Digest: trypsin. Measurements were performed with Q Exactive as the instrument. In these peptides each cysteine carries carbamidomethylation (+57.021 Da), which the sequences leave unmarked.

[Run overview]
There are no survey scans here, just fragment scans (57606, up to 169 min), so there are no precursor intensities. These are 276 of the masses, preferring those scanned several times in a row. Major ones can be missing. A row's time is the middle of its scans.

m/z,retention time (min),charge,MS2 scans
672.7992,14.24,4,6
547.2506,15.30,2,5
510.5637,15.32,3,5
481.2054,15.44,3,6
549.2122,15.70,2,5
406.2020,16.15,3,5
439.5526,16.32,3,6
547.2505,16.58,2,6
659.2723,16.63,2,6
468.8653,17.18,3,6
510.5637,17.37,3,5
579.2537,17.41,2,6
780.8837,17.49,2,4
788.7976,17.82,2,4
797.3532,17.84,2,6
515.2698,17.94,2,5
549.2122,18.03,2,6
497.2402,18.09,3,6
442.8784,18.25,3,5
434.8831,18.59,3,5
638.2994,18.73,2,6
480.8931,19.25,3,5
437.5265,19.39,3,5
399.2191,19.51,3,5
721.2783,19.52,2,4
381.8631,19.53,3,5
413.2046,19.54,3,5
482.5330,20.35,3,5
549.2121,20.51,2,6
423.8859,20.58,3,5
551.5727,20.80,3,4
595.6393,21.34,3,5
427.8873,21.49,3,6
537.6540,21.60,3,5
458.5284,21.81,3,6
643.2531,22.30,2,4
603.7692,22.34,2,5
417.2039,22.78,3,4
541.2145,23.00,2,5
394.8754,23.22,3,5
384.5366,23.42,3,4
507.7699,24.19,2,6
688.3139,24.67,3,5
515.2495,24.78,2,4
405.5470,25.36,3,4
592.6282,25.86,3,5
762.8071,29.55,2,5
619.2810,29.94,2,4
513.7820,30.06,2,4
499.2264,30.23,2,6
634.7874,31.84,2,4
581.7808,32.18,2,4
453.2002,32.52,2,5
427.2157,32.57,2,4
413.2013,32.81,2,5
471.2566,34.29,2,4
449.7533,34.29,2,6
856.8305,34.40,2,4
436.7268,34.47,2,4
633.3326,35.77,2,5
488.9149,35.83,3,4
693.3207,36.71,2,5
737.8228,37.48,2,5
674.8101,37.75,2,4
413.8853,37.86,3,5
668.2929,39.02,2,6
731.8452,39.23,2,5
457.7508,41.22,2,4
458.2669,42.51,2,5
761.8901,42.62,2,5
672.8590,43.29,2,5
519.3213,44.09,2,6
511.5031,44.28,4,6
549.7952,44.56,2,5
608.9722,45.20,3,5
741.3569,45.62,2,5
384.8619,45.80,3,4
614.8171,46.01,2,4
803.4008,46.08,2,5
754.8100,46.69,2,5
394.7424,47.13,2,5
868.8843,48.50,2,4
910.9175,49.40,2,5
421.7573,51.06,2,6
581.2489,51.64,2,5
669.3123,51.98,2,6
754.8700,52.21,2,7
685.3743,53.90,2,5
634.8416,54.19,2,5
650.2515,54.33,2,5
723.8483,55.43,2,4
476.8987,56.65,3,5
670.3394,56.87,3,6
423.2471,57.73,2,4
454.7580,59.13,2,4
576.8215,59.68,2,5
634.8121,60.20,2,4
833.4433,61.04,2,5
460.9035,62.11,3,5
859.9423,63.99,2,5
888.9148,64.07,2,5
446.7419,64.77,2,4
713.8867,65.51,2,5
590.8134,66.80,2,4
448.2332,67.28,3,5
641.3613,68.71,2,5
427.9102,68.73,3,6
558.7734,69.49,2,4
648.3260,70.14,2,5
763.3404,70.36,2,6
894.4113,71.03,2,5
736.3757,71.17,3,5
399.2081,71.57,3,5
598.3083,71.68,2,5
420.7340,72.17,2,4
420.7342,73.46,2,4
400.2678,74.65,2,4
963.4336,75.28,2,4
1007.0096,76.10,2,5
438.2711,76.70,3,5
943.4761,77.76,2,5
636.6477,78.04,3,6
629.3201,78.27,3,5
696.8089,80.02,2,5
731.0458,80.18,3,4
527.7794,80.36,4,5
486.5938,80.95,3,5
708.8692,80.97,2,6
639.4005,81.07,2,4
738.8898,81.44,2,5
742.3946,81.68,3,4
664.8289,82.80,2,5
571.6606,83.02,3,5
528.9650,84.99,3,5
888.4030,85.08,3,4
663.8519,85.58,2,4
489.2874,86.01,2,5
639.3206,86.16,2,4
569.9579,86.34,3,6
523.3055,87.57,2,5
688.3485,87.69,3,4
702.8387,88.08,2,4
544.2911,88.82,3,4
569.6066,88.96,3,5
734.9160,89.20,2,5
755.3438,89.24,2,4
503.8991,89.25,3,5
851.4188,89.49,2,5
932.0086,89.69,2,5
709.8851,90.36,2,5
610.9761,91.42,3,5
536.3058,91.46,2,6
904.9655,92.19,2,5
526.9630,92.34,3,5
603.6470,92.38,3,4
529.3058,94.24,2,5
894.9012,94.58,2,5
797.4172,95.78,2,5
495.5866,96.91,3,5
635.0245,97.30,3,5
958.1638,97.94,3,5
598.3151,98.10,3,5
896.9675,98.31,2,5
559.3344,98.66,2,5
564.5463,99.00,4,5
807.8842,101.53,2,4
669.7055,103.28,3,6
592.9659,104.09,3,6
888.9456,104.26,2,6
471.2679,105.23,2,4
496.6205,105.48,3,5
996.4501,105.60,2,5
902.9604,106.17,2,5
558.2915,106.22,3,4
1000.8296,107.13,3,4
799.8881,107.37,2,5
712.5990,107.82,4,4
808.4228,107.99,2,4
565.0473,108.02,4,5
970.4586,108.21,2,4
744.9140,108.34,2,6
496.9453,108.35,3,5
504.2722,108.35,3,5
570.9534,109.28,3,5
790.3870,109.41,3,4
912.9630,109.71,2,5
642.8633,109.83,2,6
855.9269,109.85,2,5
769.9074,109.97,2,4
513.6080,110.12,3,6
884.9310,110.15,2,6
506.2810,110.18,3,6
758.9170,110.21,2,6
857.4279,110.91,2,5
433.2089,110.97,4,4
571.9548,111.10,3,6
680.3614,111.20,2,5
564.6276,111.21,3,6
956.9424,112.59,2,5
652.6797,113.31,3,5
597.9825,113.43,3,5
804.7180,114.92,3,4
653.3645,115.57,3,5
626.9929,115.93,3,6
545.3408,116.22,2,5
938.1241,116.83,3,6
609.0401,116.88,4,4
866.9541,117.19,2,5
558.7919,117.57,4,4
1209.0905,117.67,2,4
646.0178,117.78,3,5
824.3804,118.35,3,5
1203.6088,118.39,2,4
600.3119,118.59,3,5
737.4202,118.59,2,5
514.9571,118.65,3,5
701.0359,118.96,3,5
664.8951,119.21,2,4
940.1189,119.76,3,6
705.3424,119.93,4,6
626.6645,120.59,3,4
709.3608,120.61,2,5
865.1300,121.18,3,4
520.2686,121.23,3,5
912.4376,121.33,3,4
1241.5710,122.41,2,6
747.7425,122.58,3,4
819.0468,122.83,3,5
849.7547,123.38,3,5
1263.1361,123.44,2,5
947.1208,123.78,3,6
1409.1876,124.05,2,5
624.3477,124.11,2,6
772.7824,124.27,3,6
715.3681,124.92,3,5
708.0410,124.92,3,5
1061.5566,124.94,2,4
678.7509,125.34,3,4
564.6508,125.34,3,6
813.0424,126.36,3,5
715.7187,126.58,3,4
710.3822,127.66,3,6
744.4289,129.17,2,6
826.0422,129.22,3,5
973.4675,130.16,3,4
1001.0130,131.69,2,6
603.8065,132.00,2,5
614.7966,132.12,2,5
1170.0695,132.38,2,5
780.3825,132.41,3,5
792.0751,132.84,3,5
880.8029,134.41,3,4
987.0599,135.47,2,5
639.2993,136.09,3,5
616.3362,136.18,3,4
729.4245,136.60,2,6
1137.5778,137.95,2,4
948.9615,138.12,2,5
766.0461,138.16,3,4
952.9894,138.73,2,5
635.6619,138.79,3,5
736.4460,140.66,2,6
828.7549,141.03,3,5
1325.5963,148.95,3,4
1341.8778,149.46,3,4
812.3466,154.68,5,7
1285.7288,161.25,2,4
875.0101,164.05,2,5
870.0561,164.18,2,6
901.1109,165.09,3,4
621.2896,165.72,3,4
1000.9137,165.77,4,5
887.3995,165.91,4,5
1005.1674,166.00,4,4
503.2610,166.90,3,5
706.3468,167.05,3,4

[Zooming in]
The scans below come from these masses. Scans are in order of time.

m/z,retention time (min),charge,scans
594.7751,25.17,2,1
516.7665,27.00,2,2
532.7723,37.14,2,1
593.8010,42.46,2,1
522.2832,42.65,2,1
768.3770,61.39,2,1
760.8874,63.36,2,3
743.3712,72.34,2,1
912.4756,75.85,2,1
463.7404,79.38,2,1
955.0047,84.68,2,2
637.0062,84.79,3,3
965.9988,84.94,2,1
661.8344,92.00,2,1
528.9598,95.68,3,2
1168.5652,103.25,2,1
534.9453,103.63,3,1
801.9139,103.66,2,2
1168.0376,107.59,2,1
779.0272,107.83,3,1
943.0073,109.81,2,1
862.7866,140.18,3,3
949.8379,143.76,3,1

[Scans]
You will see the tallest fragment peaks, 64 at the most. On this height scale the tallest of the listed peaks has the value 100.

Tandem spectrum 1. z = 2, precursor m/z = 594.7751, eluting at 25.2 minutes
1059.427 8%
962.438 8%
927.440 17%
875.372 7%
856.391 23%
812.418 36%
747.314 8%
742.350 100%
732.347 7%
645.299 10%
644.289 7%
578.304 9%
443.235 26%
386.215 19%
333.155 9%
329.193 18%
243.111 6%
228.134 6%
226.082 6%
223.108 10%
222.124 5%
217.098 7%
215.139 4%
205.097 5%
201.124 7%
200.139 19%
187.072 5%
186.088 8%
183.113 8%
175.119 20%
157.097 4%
Fragment assignments: [(175.119, "y1"), (329.193, "y3"), (443.235, "y4"), (645.299, "y6"), (742.350, "y7"), (856.391, "y8"), (205.097, "b2"), (333.155, "b3"), (186.088, "internal GQ"), (243.111, "internal QN")]
Top hit: FGQNPSDNPGR [0.99]

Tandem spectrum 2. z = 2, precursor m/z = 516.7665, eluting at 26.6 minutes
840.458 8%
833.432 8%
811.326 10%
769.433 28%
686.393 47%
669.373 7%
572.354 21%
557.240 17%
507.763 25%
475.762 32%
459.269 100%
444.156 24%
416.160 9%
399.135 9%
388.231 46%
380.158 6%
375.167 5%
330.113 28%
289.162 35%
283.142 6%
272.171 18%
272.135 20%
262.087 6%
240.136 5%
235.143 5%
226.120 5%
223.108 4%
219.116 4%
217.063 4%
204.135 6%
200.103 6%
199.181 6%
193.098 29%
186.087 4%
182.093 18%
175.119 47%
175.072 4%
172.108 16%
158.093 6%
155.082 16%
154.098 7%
Fragment assignments: [(175.119, "y1"), (289.162, "y2"), (388.231, "y3"), (459.269, "y4"), (572.354, "y5"), (686.393, "y6"), (833.432, "y7"), (200.103, "b2"), (158.093, "y1-NH3"), (272.135, "y2-NH3"), (669.373, "y6-NH3"), (769.433, "y7-CH4SO"), (182.093, "b2-H2O"), (283.142, "b3-CH4SO"), (330.113, "b3-NH3"), (444.156, "b4-NH3"), (557.240, "b5-NH3"), (172.108, "a2"), (507.763, "parent-H2O(2+)"), (262.087, "internal M(+15.99)N")]
Top hit: QAM(+15.99)NLAVNR [0.99]

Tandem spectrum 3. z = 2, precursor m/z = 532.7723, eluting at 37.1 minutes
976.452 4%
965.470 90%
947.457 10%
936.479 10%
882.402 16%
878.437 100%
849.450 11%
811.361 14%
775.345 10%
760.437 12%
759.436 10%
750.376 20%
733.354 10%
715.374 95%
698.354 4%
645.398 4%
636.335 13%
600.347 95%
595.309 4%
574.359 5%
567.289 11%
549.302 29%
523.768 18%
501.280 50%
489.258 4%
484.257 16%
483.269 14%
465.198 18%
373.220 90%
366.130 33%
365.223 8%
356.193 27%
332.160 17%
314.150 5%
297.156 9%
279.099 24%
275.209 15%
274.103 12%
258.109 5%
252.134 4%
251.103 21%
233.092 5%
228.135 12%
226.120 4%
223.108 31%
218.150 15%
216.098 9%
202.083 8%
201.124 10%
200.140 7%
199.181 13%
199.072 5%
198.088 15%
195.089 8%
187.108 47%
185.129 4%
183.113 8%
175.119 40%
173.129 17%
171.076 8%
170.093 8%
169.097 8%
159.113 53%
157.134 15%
Fragment assignments: [(175.119, "y1"), (373.220, "y3"), (501.280, "y4"), (600.347, "y5"), (715.374, "y6"), (878.437, "y7"), (965.470, "y8"), (187.108, "b2"), (465.198, "b4"), (356.193, "y3-NH3"), (483.269, "y4-H2O"), (484.257, "y4-NH3"), (698.354, "y6-NH3"), (947.457, "y8-H2O"), (169.097, "b2-H2O"), (332.160, "b3-H2O"), (159.113, "a2"), (523.768, "parent-H2O(2+)"), (200.140, "internal VQ-CO"), (223.108, "internal SY-CO"), (226.120, "internal QP"), (228.135, "internal VQ"), (233.092, "internal SY-H2O"), (251.103, "internal SY"), (279.099, "internal YD"), (366.130, "internal SYD")]
Top hit: VSYDVQPTR [0.99]

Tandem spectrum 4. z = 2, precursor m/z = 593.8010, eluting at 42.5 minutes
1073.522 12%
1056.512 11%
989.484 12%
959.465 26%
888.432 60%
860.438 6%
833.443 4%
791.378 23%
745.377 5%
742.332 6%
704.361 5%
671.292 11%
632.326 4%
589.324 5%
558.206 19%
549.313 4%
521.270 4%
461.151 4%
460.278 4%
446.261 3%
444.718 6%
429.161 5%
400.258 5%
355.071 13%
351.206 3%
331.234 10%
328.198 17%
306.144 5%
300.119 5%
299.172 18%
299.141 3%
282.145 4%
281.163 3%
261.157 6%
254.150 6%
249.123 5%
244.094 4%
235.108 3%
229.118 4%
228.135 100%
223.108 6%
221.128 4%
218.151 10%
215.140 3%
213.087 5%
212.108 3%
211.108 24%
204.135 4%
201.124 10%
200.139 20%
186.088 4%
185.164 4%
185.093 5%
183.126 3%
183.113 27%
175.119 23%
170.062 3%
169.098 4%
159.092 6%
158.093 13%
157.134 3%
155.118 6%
Fragment assignments: [(218.151, "y2"), (331.234, "y3"), (460.278, "y4"), (589.324, "y5"), (791.378, "y7"), (888.432, "y8"), (444.718, "y8(2+)"), (959.465, "y9"), (1073.522, "y10"), (228.135, "b2"), (299.172, "b3"), (201.124, "y2-NH3"), (211.108, "b2-NH3"), (281.163, "b3-H2O"), (282.145, "b3-NH3"), (200.139, "a2"), (158.093, "internal NA-CO"), (169.098, "internal AP"), (185.093, "internal PS"), (186.088, "internal NA"), (300.119, "internal PSD"), (429.161, "internal PSDE"), (461.151, "internal SDEE"), (558.206, "internal PSDEE"), (671.292, "internal PSDEEI")]
Top hit: LNAPSDEEIAK [0.99]

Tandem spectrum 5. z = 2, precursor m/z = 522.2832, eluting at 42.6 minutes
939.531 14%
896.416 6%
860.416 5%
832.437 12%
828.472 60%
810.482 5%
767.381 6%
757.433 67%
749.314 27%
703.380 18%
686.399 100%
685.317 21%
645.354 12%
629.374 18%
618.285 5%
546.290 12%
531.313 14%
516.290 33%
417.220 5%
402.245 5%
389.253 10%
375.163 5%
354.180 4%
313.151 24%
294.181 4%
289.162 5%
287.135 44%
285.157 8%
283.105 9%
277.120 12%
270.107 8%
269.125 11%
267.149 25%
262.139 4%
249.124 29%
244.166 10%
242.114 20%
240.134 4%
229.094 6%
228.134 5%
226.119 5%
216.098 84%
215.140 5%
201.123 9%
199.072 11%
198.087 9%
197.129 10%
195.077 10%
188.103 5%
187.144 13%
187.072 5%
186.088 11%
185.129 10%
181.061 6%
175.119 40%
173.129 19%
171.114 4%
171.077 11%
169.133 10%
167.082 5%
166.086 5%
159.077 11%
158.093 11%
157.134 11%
Fragment assignments: [(175.119, "y1"), (289.162, "y2"), (402.245, "y3"), (516.290, "y4"), (629.374, "y5"), (686.399, "y6"), (757.433, "y7"), (828.472, "y8"), (216.098, "b2"), (287.135, "b3"), (158.093, "y1-NH3"), (198.087, "b2-H2O"), (199.072, "b2-NH3"), (269.125, "b3-H2O"), (270.107, "b3-NH3"), (188.103, "a2"), (171.114, "internal GI"), (186.088, "internal NA"), (228.134, "internal IN"), (285.157, "internal GIN")]
Top hit: TNAAGINLNR [0.99]

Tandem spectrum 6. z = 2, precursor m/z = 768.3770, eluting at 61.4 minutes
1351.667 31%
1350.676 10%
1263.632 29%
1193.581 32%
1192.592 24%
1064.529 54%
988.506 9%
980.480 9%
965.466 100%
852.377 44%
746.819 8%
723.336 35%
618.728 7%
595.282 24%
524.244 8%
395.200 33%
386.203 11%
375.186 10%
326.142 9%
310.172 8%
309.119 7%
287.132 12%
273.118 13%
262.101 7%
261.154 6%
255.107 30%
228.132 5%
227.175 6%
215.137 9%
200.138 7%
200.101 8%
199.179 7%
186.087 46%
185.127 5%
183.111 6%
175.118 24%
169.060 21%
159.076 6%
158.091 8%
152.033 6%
Fragment assignments: [(175.118, "y1"), (395.200, "y3"), (524.244, "y4"), (595.282, "y5"), (723.336, "y6"), (852.377, "y7"), (965.466, "y8"), (1064.529, "y9"), (1192.592, "y10"), (1263.632, "y11"), (1350.676, "y12"), (186.087, "b2"), (273.118, "b3"), (169.060, "b2-NH3"), (255.107, "b3-H2O"), (326.142, "b4-H2O"), (158.091, "a2"), (159.076, "internal SA"), (200.101, "internal AQ"), (200.138, "internal QV-CO"), (228.132, "internal QV"), (287.132, "internal QSA"), (386.203, "internal SAQV")]
Top hit: GQSAQVLEQAEGYR [0.99]

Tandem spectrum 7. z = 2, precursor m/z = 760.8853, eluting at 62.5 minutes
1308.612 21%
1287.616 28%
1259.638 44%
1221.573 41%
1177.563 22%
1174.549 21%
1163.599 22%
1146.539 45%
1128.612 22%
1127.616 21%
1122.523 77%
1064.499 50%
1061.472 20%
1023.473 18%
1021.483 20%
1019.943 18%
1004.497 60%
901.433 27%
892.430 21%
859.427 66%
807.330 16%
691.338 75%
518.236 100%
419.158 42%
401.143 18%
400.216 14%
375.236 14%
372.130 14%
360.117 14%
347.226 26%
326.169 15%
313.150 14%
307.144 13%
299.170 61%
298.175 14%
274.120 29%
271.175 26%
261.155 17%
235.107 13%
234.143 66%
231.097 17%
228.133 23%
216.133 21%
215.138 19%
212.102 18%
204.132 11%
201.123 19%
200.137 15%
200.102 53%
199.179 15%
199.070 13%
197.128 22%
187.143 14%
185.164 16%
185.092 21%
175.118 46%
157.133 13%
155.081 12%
Fragment assignments: [(175.118, "y1"), (375.236, "y3"), (892.430, "y8"), (1021.483, "y9"), (1122.523, "y10"), (1221.573, "y11"), (200.102, "b3"), (299.170, "b4"), (271.175, "a4"), (228.133, "internal GAV")]
Top hit: AGAVVTEESVSDLSR via the M+1 peak [0.99]

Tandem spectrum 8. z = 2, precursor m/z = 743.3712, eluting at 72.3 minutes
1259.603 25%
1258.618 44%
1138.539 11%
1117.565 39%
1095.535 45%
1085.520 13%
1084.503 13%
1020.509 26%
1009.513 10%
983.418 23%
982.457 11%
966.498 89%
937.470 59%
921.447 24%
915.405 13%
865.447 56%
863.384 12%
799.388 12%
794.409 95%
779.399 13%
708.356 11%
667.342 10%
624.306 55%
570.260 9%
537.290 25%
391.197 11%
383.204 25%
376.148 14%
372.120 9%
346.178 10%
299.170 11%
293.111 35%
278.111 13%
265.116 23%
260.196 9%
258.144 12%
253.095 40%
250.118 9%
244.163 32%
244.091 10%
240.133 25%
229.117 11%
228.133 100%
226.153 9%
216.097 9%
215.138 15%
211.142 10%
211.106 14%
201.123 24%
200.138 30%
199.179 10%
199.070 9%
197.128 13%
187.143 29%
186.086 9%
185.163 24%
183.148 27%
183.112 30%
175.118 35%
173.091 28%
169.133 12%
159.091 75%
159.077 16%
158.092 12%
Fragment assignments: [(175.118, "y1"), (624.306, "y5"), (794.409, "y7"), (865.447, "y8"), (966.498, "y9"), (1095.535, "y10"), (228.133, "b2"), (391.197, "b3"), (158.092, "y1-NH3"), (211.106, "b2-NH3"), (200.138, "a2"), (240.133, "internal GIS-H2O"), (258.144, "internal GIS")]
Top hit: LNYETAGISSQFR [0.99]

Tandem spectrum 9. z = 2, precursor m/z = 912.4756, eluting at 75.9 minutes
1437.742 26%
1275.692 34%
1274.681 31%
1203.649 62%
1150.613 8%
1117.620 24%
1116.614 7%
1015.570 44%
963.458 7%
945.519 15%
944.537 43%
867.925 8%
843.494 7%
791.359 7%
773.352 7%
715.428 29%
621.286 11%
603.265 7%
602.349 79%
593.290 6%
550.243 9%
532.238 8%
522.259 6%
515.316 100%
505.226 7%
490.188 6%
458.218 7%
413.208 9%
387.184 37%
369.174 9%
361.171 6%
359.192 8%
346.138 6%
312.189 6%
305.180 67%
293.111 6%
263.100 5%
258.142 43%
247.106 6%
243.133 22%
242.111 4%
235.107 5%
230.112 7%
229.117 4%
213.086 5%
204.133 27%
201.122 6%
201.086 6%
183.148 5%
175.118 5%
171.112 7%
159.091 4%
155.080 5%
Fragment assignments: [(204.133, "y2"), (305.180, "y3"), (515.316, "y5"), (602.349, "y6"), (715.428, "y7"), (843.494, "y8"), (944.537, "y9"), (1015.570, "y10"), (1116.614, "y11"), (1203.649, "y12"), (1274.681, "y13"), (1437.742, "y14"), (258.142, "b3"), (387.184, "b4"), (550.243, "b5"), (621.286, "b6"), (369.174, "b4-H2O"), (532.238, "b5-H2O"), (603.265, "b6-H2O"), (791.359, "b8-H2O"), (359.192, "a4"), (593.290, "a6"), (171.112, "internal GL"), (201.122, "internal IS"), (230.112, "internal TQ"), (235.107, "internal YA"), (243.133, "internal LE"), (293.111, "internal EY"), (312.189, "internal PIT"), (361.171, "internal STAT"), (1275.692, "y13 13C")]
Top hit: SGLEYASTATQISPITGK [0.99]

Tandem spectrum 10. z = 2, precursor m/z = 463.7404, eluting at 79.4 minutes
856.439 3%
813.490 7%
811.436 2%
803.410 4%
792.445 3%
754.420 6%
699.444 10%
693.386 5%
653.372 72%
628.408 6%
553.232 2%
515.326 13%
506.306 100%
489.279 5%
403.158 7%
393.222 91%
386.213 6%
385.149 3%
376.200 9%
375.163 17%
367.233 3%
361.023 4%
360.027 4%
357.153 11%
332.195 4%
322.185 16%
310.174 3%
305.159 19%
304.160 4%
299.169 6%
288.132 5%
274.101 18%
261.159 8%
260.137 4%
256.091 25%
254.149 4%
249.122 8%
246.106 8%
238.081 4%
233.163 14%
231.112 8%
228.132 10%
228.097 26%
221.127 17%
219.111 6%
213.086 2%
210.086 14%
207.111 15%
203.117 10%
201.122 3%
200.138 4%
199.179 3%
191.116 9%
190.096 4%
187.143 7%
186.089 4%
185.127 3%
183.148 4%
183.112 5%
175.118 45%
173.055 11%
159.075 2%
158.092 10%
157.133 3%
Fragment assignments: [(175.118, "y1"), (322.185, "y2"), (393.222, "y3"), (506.306, "y4"), (653.372, "y5"), (754.420, "y6"), (811.436, "y7"), (173.055, "b2"), (274.101, "b3"), (158.092, "y1-NH3"), (305.159, "y2-NH3"), (376.200, "y3-NH3"), (489.279, "y4-NH3"), (256.091, "b3-H2O"), (403.158, "b4-H2O"), (246.106, "a3"), (157.133, "internal IA-CO"), (159.075, "internal GT"), (185.127, "internal IA"), (191.116, "internal AF-CO"), (219.111, "internal AF"), (221.127, "internal TF-CO"), (231.112, "internal TF-H2O"), (233.163, "internal FI-CO"), (249.122, "internal TF"), (261.159, "internal FI"), (332.195, "internal FIA")]
Top hit: DGTFIAFR [0.99]

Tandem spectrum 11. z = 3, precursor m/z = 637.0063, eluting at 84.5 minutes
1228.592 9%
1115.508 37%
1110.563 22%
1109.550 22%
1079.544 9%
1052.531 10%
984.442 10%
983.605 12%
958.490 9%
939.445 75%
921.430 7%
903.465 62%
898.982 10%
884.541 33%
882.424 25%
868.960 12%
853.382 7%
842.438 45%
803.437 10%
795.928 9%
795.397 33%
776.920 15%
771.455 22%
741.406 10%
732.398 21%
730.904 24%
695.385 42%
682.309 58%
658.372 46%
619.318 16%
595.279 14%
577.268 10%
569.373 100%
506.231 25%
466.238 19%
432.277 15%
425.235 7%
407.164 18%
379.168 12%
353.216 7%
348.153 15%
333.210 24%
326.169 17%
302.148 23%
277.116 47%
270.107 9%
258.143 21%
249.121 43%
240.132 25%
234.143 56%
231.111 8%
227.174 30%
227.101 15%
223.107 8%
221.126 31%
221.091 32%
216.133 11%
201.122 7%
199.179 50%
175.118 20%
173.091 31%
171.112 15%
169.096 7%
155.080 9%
Fragment assignments: [(234.143, "y2"), (333.210, "y3"), (432.277, "y4"), (658.372, "y6"), (771.455, "y7"), (884.541, "y8"), (983.605, "y9"), (695.385, "y13(2+)"), (730.904, "y14(2+)"), (868.960, "y16(2+)"), (173.091, "b2"), (216.133, "y2-H2O"), (155.080, "b2-H2O"), (302.148, "b3-H2O"), (270.107, "internal PGD"), (326.169, "internal PEV"), (348.153, "internal FEA"), (407.164, "internal PGDH"), (425.235, "internal PEVV"), (506.231, "internal PGDHV"), (619.318, "internal PGDHVI")]
Top hit: ATFEAPGDHVILPEVVSK [0.99]

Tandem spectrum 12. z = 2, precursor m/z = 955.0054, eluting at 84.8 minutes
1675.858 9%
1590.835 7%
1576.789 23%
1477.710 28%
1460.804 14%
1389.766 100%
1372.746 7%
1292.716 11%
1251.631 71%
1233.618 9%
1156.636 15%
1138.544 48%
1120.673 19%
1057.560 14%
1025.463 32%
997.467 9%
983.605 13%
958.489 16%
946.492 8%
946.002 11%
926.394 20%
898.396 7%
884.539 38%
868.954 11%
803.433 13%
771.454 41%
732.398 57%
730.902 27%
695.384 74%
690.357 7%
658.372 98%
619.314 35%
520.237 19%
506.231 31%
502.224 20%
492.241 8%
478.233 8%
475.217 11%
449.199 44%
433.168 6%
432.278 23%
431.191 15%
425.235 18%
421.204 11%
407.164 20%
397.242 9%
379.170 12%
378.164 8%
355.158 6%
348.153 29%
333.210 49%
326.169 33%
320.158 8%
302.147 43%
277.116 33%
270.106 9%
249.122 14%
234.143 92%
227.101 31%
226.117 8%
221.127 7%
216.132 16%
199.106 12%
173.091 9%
Same neutral mass as scan 11, in a different charge state and at about the same time. Shared peaks include that scan's y4, y6, y7, y8, y9, y13(2+), y14(2+) and y16(2+).
Fragment assignments: [(234.143, "y2"), (333.210, "y3"), (432.278, "y4"), (658.372, "y6"), (771.454, "y7"), (884.539, "y8"), (983.605, "y9"), (1120.673, "y10"), (1292.716, "y12"), (1389.766, "y13"), (695.384, "y13(2+)"), (1460.804, "y14"), (730.902, "y14(2+)"), (868.954, "y16(2+)"), (173.091, "b2"), (320.158, "b3"), (449.199, "b4"), (520.237, "b5"), (926.394, "b9"), (1025.463, "b10"), (1138.544, "b11"), (1251.631, "b12"), (1477.710, "b14"), (1576.789, "b15"), (1675.858, "b16"), (216.132, "y2-H2O"), (1372.746, "y13-NH3"), (302.147, "b3-H2O"), (431.191, "b4-H2O"), (502.224, "b5-H2O"), (1233.618, "b12-H2O"), (421.204, "a4"), (492.241, "a5"), (898.396, "a9"), (997.467, "a10"), (946.002, "parent-H2O(2+)"), (946.492, "parent-NH3(2+)"), (199.106, "internal PE-CO"), (221.127, "internal TF-CO"), (226.117, "internal APG"), (227.101, "internal PE"), (249.122, "internal TF"), (270.106, "internal PGD"), (277.116, "internal FE"), (326.169, "internal PEV"), (348.153, "internal FEA"), (355.158, "internal EAPG"), (378.164, "internal TFE"), (407.164, "internal PGDH"), (425.235, "internal PEVV"), (506.231, "internal PGDHV"), (619.314, "internal PGDHVI")]
Top hit: ATFEAPGDHVILPEVVSK [0.99]

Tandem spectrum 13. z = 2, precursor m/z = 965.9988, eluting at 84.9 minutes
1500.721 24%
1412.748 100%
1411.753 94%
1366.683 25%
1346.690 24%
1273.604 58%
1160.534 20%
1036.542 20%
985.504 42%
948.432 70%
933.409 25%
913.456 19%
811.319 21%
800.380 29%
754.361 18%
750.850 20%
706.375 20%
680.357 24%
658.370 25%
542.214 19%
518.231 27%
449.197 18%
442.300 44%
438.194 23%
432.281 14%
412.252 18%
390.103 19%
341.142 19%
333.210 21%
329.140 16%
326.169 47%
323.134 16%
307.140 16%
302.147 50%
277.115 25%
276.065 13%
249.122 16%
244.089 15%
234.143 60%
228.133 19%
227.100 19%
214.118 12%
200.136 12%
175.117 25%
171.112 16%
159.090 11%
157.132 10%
Fragment assignments: [(234.143, "y2"), (333.210, "y3"), (432.281, "y4"), (658.370, "y6"), (1411.753, "y13"), (706.375, "y13(2+)"), (449.197, "b4"), (811.319, "b8"), (1160.534, "b11"), (1273.604, "b12"), (302.147, "b3-H2O"), (326.169, "internal PEV"), (1412.748, "y13 13C")]
Top hit: ATFEAPGDHVILPEVVSK plus a sodium ion in place of a proton (+21.982 Da), site not determined [0.40]

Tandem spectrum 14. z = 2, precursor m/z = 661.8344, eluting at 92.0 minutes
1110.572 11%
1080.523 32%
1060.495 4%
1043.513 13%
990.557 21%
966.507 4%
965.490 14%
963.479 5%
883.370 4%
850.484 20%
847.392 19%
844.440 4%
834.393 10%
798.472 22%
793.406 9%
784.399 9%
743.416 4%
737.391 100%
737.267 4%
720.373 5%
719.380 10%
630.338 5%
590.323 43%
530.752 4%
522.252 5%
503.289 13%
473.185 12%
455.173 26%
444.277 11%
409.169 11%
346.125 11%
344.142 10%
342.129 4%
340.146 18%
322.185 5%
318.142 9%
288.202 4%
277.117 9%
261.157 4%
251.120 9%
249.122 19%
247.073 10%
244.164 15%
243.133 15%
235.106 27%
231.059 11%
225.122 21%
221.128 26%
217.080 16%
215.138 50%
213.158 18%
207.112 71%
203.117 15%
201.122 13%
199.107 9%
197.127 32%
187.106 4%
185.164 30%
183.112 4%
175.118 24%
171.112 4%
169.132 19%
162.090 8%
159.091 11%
Fragment assignments: [(175.118, "y1"), (288.202, "y2"), (503.289, "y4"), (590.323, "y5"), (737.391, "y6"), (1080.523, "y9"), (243.133, "b2"), (473.185, "b4"), (719.380, "y6-H2O"), (225.122, "b2-H2O"), (340.146, "b3-H2O"), (455.173, "b4-H2O"), (215.138, "a2"), (207.112, "internal FS-CO"), (231.059, "internal DD"), (235.106, "internal FS"), (261.157, "internal IF"), (344.142, "internal LDD")]
Top hit: ELDDIFSSQIR [0.99]

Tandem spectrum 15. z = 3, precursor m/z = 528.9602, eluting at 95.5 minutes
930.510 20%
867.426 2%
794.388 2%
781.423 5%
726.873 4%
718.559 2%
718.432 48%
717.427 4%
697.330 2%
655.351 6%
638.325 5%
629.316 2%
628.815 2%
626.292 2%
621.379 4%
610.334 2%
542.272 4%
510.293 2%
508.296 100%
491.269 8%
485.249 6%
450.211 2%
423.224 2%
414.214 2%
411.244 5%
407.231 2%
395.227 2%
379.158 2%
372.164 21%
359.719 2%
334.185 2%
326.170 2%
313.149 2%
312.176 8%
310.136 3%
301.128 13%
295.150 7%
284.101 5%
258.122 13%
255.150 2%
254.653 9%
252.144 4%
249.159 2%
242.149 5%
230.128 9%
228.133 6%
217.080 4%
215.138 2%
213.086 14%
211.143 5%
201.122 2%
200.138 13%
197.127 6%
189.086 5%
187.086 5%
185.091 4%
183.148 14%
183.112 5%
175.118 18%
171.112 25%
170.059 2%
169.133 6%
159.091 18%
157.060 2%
Fragment assignments: [(175.118, "y1"), (312.176, "y2"), (411.244, "y3"), (508.296, "y4"), (254.653, "y4(2+)"), (621.379, "y5"), (718.432, "y6"), (359.719, "y6(2+)"), (930.510, "y8"), (171.112, "b2"), (242.149, "b3"), (542.272, "b5"), (655.351, "b6"), (867.426, "b8"), (295.150, "y2-NH3"), (491.269, "y4-NH3"), (638.325, "b6-NH3"), (169.133, "internal PV-CO"), (183.148, "internal LP-CO"), (185.091, "internal PD-CO"), (197.127, "internal PV"), (200.138, "internal NL-CO"), (211.143, "internal LP"), (213.086, "internal PD"), (228.133, "internal NL"), (230.128, "internal AW-CO"), (258.122, "internal AW"), (301.128, "internal WN"), (310.136, "internal PDP"), (326.170, "internal LPD"), (334.185, "internal PVH"), (372.164, "internal AWN"), (414.214, "internal WNL"), (423.224, "internal LPDP"), (485.249, "internal AWNL"), (159.091, "imm. W")]
Top hit: AVAWNLPDPIPVHR [0.99]

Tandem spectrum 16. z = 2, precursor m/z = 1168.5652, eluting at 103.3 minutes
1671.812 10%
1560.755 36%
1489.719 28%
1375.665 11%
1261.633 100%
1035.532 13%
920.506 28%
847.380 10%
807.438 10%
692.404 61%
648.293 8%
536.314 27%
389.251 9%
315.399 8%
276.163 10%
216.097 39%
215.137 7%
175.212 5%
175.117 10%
Fragment assignments: [(175.117, "y1"), (276.163, "y2"), (389.251, "y3"), (536.314, "y4"), (692.404, "y6"), (807.438, "y7"), (920.506, "y8"), (1035.532, "y9"), (1261.633, "y11"), (1375.665, "y12"), (1489.719, "y13"), (1560.755, "y14"), (216.097, "b2"), (648.293, "b6"), (847.380, "b8"), (215.137, "internal IT")]
Top hit: TNIDGFQANNPEDLDGVFITR [0.99]

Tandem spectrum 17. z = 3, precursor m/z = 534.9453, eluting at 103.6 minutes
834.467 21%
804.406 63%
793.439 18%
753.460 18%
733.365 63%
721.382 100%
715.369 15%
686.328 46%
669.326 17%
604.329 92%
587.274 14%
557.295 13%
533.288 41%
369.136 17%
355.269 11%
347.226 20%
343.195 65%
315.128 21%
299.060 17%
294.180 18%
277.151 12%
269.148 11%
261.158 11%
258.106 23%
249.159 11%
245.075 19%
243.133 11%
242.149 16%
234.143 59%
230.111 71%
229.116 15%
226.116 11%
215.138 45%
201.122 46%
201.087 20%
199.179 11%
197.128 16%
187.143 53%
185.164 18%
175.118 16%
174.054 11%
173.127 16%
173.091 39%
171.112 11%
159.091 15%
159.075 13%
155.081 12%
Fragment assignments: [(234.143, "y2"), (347.226, "y3"), (533.288, "y5"), (604.329, "y6"), (733.365, "y7"), (804.406, "y8"), (230.111, "b2"), (343.195, "b3"), (557.295, "b5"), (686.328, "b6"), (173.091, "internal AE-CO"), (173.127, "internal IS-CO"), (201.087, "internal AE"), (201.122, "internal IS"), (215.138, "internal EI-CO"), (229.116, "internal DI"), (242.149, "internal QL"), (243.133, "internal EI"), (245.075, "internal DE"), (258.106, "internal AAD")]
Top hit: TQLVDEIAEAADISK [0.99]

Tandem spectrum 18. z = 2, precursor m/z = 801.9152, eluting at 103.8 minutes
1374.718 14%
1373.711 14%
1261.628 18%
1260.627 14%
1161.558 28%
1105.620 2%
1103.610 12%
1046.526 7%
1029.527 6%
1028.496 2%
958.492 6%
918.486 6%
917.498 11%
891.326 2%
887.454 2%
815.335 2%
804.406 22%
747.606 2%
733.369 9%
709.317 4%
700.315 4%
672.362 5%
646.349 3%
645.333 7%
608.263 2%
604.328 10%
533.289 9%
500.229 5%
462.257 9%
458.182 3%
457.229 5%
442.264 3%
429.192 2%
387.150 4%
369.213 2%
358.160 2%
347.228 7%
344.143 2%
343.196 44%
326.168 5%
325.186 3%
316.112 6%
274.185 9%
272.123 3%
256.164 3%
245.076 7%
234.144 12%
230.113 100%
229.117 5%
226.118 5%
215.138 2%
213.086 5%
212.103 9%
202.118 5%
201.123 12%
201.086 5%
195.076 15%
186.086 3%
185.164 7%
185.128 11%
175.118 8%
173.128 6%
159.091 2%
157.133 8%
Same neutral mass as scan 17, in a different charge state and at about the same time. The peaks in common include scan 17's b2, b3, y2, y3, y5, y6, y7 and y8.
Fragment assignments: [(234.144, "y2"), (347.228, "y3"), (462.257, "y4"), (533.289, "y5"), (604.328, "y6"), (733.369, "y7"), (804.406, "y8"), (917.498, "y9"), (1046.526, "y10"), (1161.558, "y11"), (1260.627, "y12"), (1373.711, "y13"), (230.113, "b2"), (343.196, "b3"), (442.264, "b4"), (212.103, "b2-H2O"), (213.086, "b2-NH3"), (325.186, "b3-H2O"), (326.168, "b3-NH3"), (202.118, "a2"), (157.133, "internal IA-CO"), (173.128, "internal IS-CO"), (185.128, "internal IA"), (201.086, "internal AE"), (201.123, "internal IS"), (229.117, "internal DI"), (245.076, "internal DE"), (272.123, "internal AEA"), (344.143, "internal VDE"), (358.160, "internal DEI"), (387.150, "internal EAAD"), (457.229, "internal LVDE"), (1261.628, "y12 13C"), (1374.718, "y13 13C")]
Top hit: TQLVDEIAEAADISK [0.99]

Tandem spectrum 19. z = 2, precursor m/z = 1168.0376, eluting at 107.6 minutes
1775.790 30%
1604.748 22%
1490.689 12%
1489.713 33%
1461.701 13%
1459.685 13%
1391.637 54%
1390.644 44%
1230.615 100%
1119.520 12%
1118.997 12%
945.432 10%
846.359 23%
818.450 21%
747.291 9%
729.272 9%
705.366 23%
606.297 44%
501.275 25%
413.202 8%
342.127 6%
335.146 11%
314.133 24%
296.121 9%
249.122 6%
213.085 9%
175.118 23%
Fragment assignments: [(175.118, "y1"), (335.146, "y2"), (606.297, "y5"), (705.366, "y6"), (818.450, "y7"), (1230.615, "y11"), (1390.644, "y12"), (1489.713, "y13"), (1604.748, "y14"), (1775.790, "y16"), (413.202, "b4"), (846.359, "b8"), (945.432, "b9"), (213.085, "internal PD"), (249.122, "internal TF"), (296.121, "internal PDT-H2O"), (314.133, "internal PDT"), (1391.637, "y12 13C")]
Top hit: VPDTFGNDVCPAEDIVGTLCR [0.99]

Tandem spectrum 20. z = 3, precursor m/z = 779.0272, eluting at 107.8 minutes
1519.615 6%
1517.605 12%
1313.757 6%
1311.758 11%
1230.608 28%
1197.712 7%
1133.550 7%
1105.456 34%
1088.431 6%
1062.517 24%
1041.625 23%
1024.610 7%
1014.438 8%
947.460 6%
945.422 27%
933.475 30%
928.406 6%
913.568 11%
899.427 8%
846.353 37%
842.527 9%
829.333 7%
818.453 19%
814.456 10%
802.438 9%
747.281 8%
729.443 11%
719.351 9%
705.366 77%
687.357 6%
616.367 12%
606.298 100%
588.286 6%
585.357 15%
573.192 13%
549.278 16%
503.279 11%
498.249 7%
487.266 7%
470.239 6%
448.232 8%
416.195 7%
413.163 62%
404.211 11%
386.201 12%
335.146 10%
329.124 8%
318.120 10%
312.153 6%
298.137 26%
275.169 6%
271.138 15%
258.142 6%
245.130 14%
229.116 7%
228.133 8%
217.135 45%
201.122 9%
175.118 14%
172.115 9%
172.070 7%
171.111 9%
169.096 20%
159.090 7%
The same neutral mass as scan 19, in a different charge state and at about the same time. Recurring here: scan 19's b8, b9, y1, y2, y5, y6, y7 and y11.
Fragment assignments: [(175.118, "y1"), (335.146, "y2"), (448.232, "y3"), (549.278, "y4"), (606.298, "y5"), (705.366, "y6"), (818.453, "y7"), (933.475, "y8"), (1062.517, "y9"), (1133.550, "y10"), (1230.608, "y11"), (312.153, "b3"), (846.353, "b8"), (945.422, "b9"), (1105.456, "b10"), (1517.605, "b14"), (318.120, "y2-NH3"), (588.286, "y5-H2O"), (687.357, "y6-H2O"), (829.333, "b8-NH3"), (928.406, "b9-NH3"), (1088.431, "b10-NH3"), (169.096, "internal PA"), (172.070, "internal GN"), (201.122, "internal DI-CO"), (229.116, "internal DI"), (258.142, "internal VGT"), (298.137, "internal PAE"), (329.124, "internal CPA"), (413.163, "internal PAED")]
Top hit: VPDTFGNDVCPAEDIVGTLCR [0.99]

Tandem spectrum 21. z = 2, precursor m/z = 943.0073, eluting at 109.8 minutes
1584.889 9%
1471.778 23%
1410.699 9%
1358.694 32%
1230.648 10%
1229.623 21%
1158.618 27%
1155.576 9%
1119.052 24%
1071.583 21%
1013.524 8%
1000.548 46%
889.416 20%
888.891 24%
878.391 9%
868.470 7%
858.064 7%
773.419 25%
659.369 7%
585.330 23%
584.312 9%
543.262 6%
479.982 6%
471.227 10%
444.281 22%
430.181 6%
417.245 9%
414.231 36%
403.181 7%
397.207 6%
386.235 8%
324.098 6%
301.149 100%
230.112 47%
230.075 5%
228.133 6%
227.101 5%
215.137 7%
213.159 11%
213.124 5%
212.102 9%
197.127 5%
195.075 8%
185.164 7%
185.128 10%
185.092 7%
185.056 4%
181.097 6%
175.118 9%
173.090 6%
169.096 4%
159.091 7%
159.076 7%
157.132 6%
Fragment assignments: [(417.245, "y4"), (659.369, "y6"), (1000.548, "y9"), (1071.583, "y10"), (1158.618, "y11"), (1358.694, "y13"), (1471.778, "y14"), (230.112, "b2"), (301.149, "b3"), (414.231, "b4"), (212.102, "b2-H2O"), (397.207, "b4-NH3"), (157.132, "internal AL-CO"), (159.076, "internal AS"), (169.096, "internal AP"), (185.128, "internal AL"), (471.227, "internal PLME"), (584.312, "internal PLMEI")]
Top hit: TQALIEASAPLMEIAQAK [0.99]

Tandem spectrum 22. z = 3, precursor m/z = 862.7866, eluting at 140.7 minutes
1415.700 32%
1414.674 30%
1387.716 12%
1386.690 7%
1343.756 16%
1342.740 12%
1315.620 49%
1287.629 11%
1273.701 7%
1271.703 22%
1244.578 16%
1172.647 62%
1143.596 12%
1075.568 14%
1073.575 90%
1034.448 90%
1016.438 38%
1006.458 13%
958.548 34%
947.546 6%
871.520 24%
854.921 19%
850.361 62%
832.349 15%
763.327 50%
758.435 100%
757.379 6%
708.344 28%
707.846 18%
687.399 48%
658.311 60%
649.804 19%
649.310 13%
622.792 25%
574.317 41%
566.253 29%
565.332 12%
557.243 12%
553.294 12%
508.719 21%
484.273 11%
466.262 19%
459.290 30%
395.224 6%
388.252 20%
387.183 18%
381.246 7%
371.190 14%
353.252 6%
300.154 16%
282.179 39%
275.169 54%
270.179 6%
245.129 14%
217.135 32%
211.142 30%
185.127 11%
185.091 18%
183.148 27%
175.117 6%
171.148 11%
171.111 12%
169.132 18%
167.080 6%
Fragment assignments: [(275.169, "y3"), (388.252, "y4"), (459.290, "y5"), (574.317, "y6"), (687.399, "y7"), (758.435, "y8"), (871.520, "y9"), (958.548, "y10"), (1073.575, "y11"), (1172.647, "y12"), (1271.703, "y13"), (1342.740, "y14"), (763.327, "b6"), (850.361, "b7"), (1034.448, "b9"), (566.253, "b10(2+)"), (1244.578, "b11"), (622.792, "b11(2+)"), (1315.620, "b12"), (658.311, "b12(2+)"), (1414.674, "b13"), (707.846, "b13(2+)"), (757.379, "b14(2+)"), (832.349, "b7-H2O"), (1016.438, "b9-H2O"), (508.719, "b9-H2O(2+)"), (557.243, "b10-H2O(2+)"), (649.310, "b12-H2O(2+)"), (649.804, "b12-NH3(2+)"), (1006.458, "a9"), (1287.629, "a12"), (1386.690, "a13"), (167.080, "internal SP-H2O"), (171.111, "internal AV"), (183.148, "internal PL-CO"), (185.091, "internal SP"), (185.127, "internal LA"), (211.142, "internal PL"), (270.179, "internal AVV"), (282.179, "internal PLA"), (300.154, "internal AID"), (371.190, "internal AIDA"), (381.246, "internal PLAV"), (387.183, "internal DSIA"), (395.224, "internal PSPL"), (466.262, "internal PSPLA"), (565.332, "internal PSPLAV"), (708.344, "b13(2+) 13C")]
Top hit: RSENFESPSPLAVVDSIAIDAIGAK [0.99]

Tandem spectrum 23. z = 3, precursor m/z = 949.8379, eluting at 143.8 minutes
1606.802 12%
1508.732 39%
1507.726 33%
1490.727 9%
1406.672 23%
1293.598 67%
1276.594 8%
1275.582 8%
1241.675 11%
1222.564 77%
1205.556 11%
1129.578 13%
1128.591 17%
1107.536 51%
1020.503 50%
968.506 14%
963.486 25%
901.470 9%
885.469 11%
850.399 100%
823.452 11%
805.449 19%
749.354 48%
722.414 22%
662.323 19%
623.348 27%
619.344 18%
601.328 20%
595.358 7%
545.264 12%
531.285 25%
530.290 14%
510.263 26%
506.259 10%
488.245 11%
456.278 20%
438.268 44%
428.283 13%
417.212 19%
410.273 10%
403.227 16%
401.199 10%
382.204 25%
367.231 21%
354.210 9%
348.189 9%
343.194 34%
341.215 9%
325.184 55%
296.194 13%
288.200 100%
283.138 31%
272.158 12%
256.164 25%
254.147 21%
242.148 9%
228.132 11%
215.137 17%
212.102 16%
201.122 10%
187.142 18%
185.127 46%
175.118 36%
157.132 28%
Fragment assignments: [(175.118, "y1"), (288.200, "y2"), (403.227, "y3"), (531.285, "y4"), (662.323, "y5"), (749.354, "y6"), (850.399, "y7"), (963.486, "y8"), (1020.503, "y9"), (1107.536, "y10"), (1222.564, "y11"), (1293.598, "y12"), (1406.672, "y13"), (1507.726, "y14"), (1606.802, "y15"), (185.127, "b2"), (256.164, "b3"), (343.194, "b4"), (456.278, "b5"), (619.344, "b6"), (901.470, "b9"), (1128.591, "b11"), (1241.675, "b12"), (545.264, "y10-H2O(2+)"), (1275.582, "y12-H2O"), (325.184, "b4-H2O"), (438.268, "b5-H2O"), (601.328, "b6-H2O"), (157.132, "a2"), (428.283, "a5"), (187.142, "internal TL-CO"), (201.122, "internal SI"), (212.102, "internal PN"), (215.137, "internal TL"), (228.132, "internal VQ"), (242.148, "internal QL"), (254.147, "internal LAS-H2O"), (272.158, "internal LAS"), (283.138, "internal PNA"), (341.215, "internal VQL"), (382.204, "internal PNAV"), (401.199, "internal TLAD"), (488.245, "internal IYPN"), (510.263, "internal PNAVQ"), (623.348, "internal PNAVQL"), (1276.594, "y12-H2O 13C"), (1508.732, "y14 13C")]
Top hit: ALASIYPNAVQLVTLADSGITSMQDLR [0.99]

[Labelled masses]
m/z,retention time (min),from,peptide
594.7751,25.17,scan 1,FGQNPSDNPGR
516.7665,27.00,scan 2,QAM(+15.99)NLAVNR
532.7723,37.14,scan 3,VSYDVQPTR
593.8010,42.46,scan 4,LNAPSDEEIAK
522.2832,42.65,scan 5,TNAAGINLNR
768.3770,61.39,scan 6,GQSAQVLEQAEGYR
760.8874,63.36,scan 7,AGAVVTEESVSDLSR via the M+1 peak
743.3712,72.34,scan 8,LNYETAGISSQFR
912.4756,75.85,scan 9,SGLEYASTATQISPITGK
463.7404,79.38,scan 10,DGTFIAFR
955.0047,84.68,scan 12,ATFEAPGDHVILPEVVSK
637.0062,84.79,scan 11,ATFEAPGDHVILPEVVSK
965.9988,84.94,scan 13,"ATFEAPGDHVILPEVVSK and a sodium ion in place of a proton (+21.982 Da), position not fixed by the fragments (only a guess)"
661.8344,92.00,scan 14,ELDDIFSSQIR
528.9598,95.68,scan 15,AVAWNLPDPIPVHR
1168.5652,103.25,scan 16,TNIDGFQANNPEDLDGVFITR
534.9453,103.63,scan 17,TQLVDEIAEAADISK
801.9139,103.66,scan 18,TQLVDEIAEAADISK
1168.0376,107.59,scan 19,VPDTFGNDVCPAEDIVGTLCR
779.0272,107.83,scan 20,VPDTFGNDVCPAEDIVGTLCR
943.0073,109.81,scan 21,TQALIEASAPLMEIAQAK
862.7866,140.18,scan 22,RSENFESPSPLAVVDSIAIDAIGAK
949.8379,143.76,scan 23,ALASIYPNAVQLVTLADSGITSMQDLR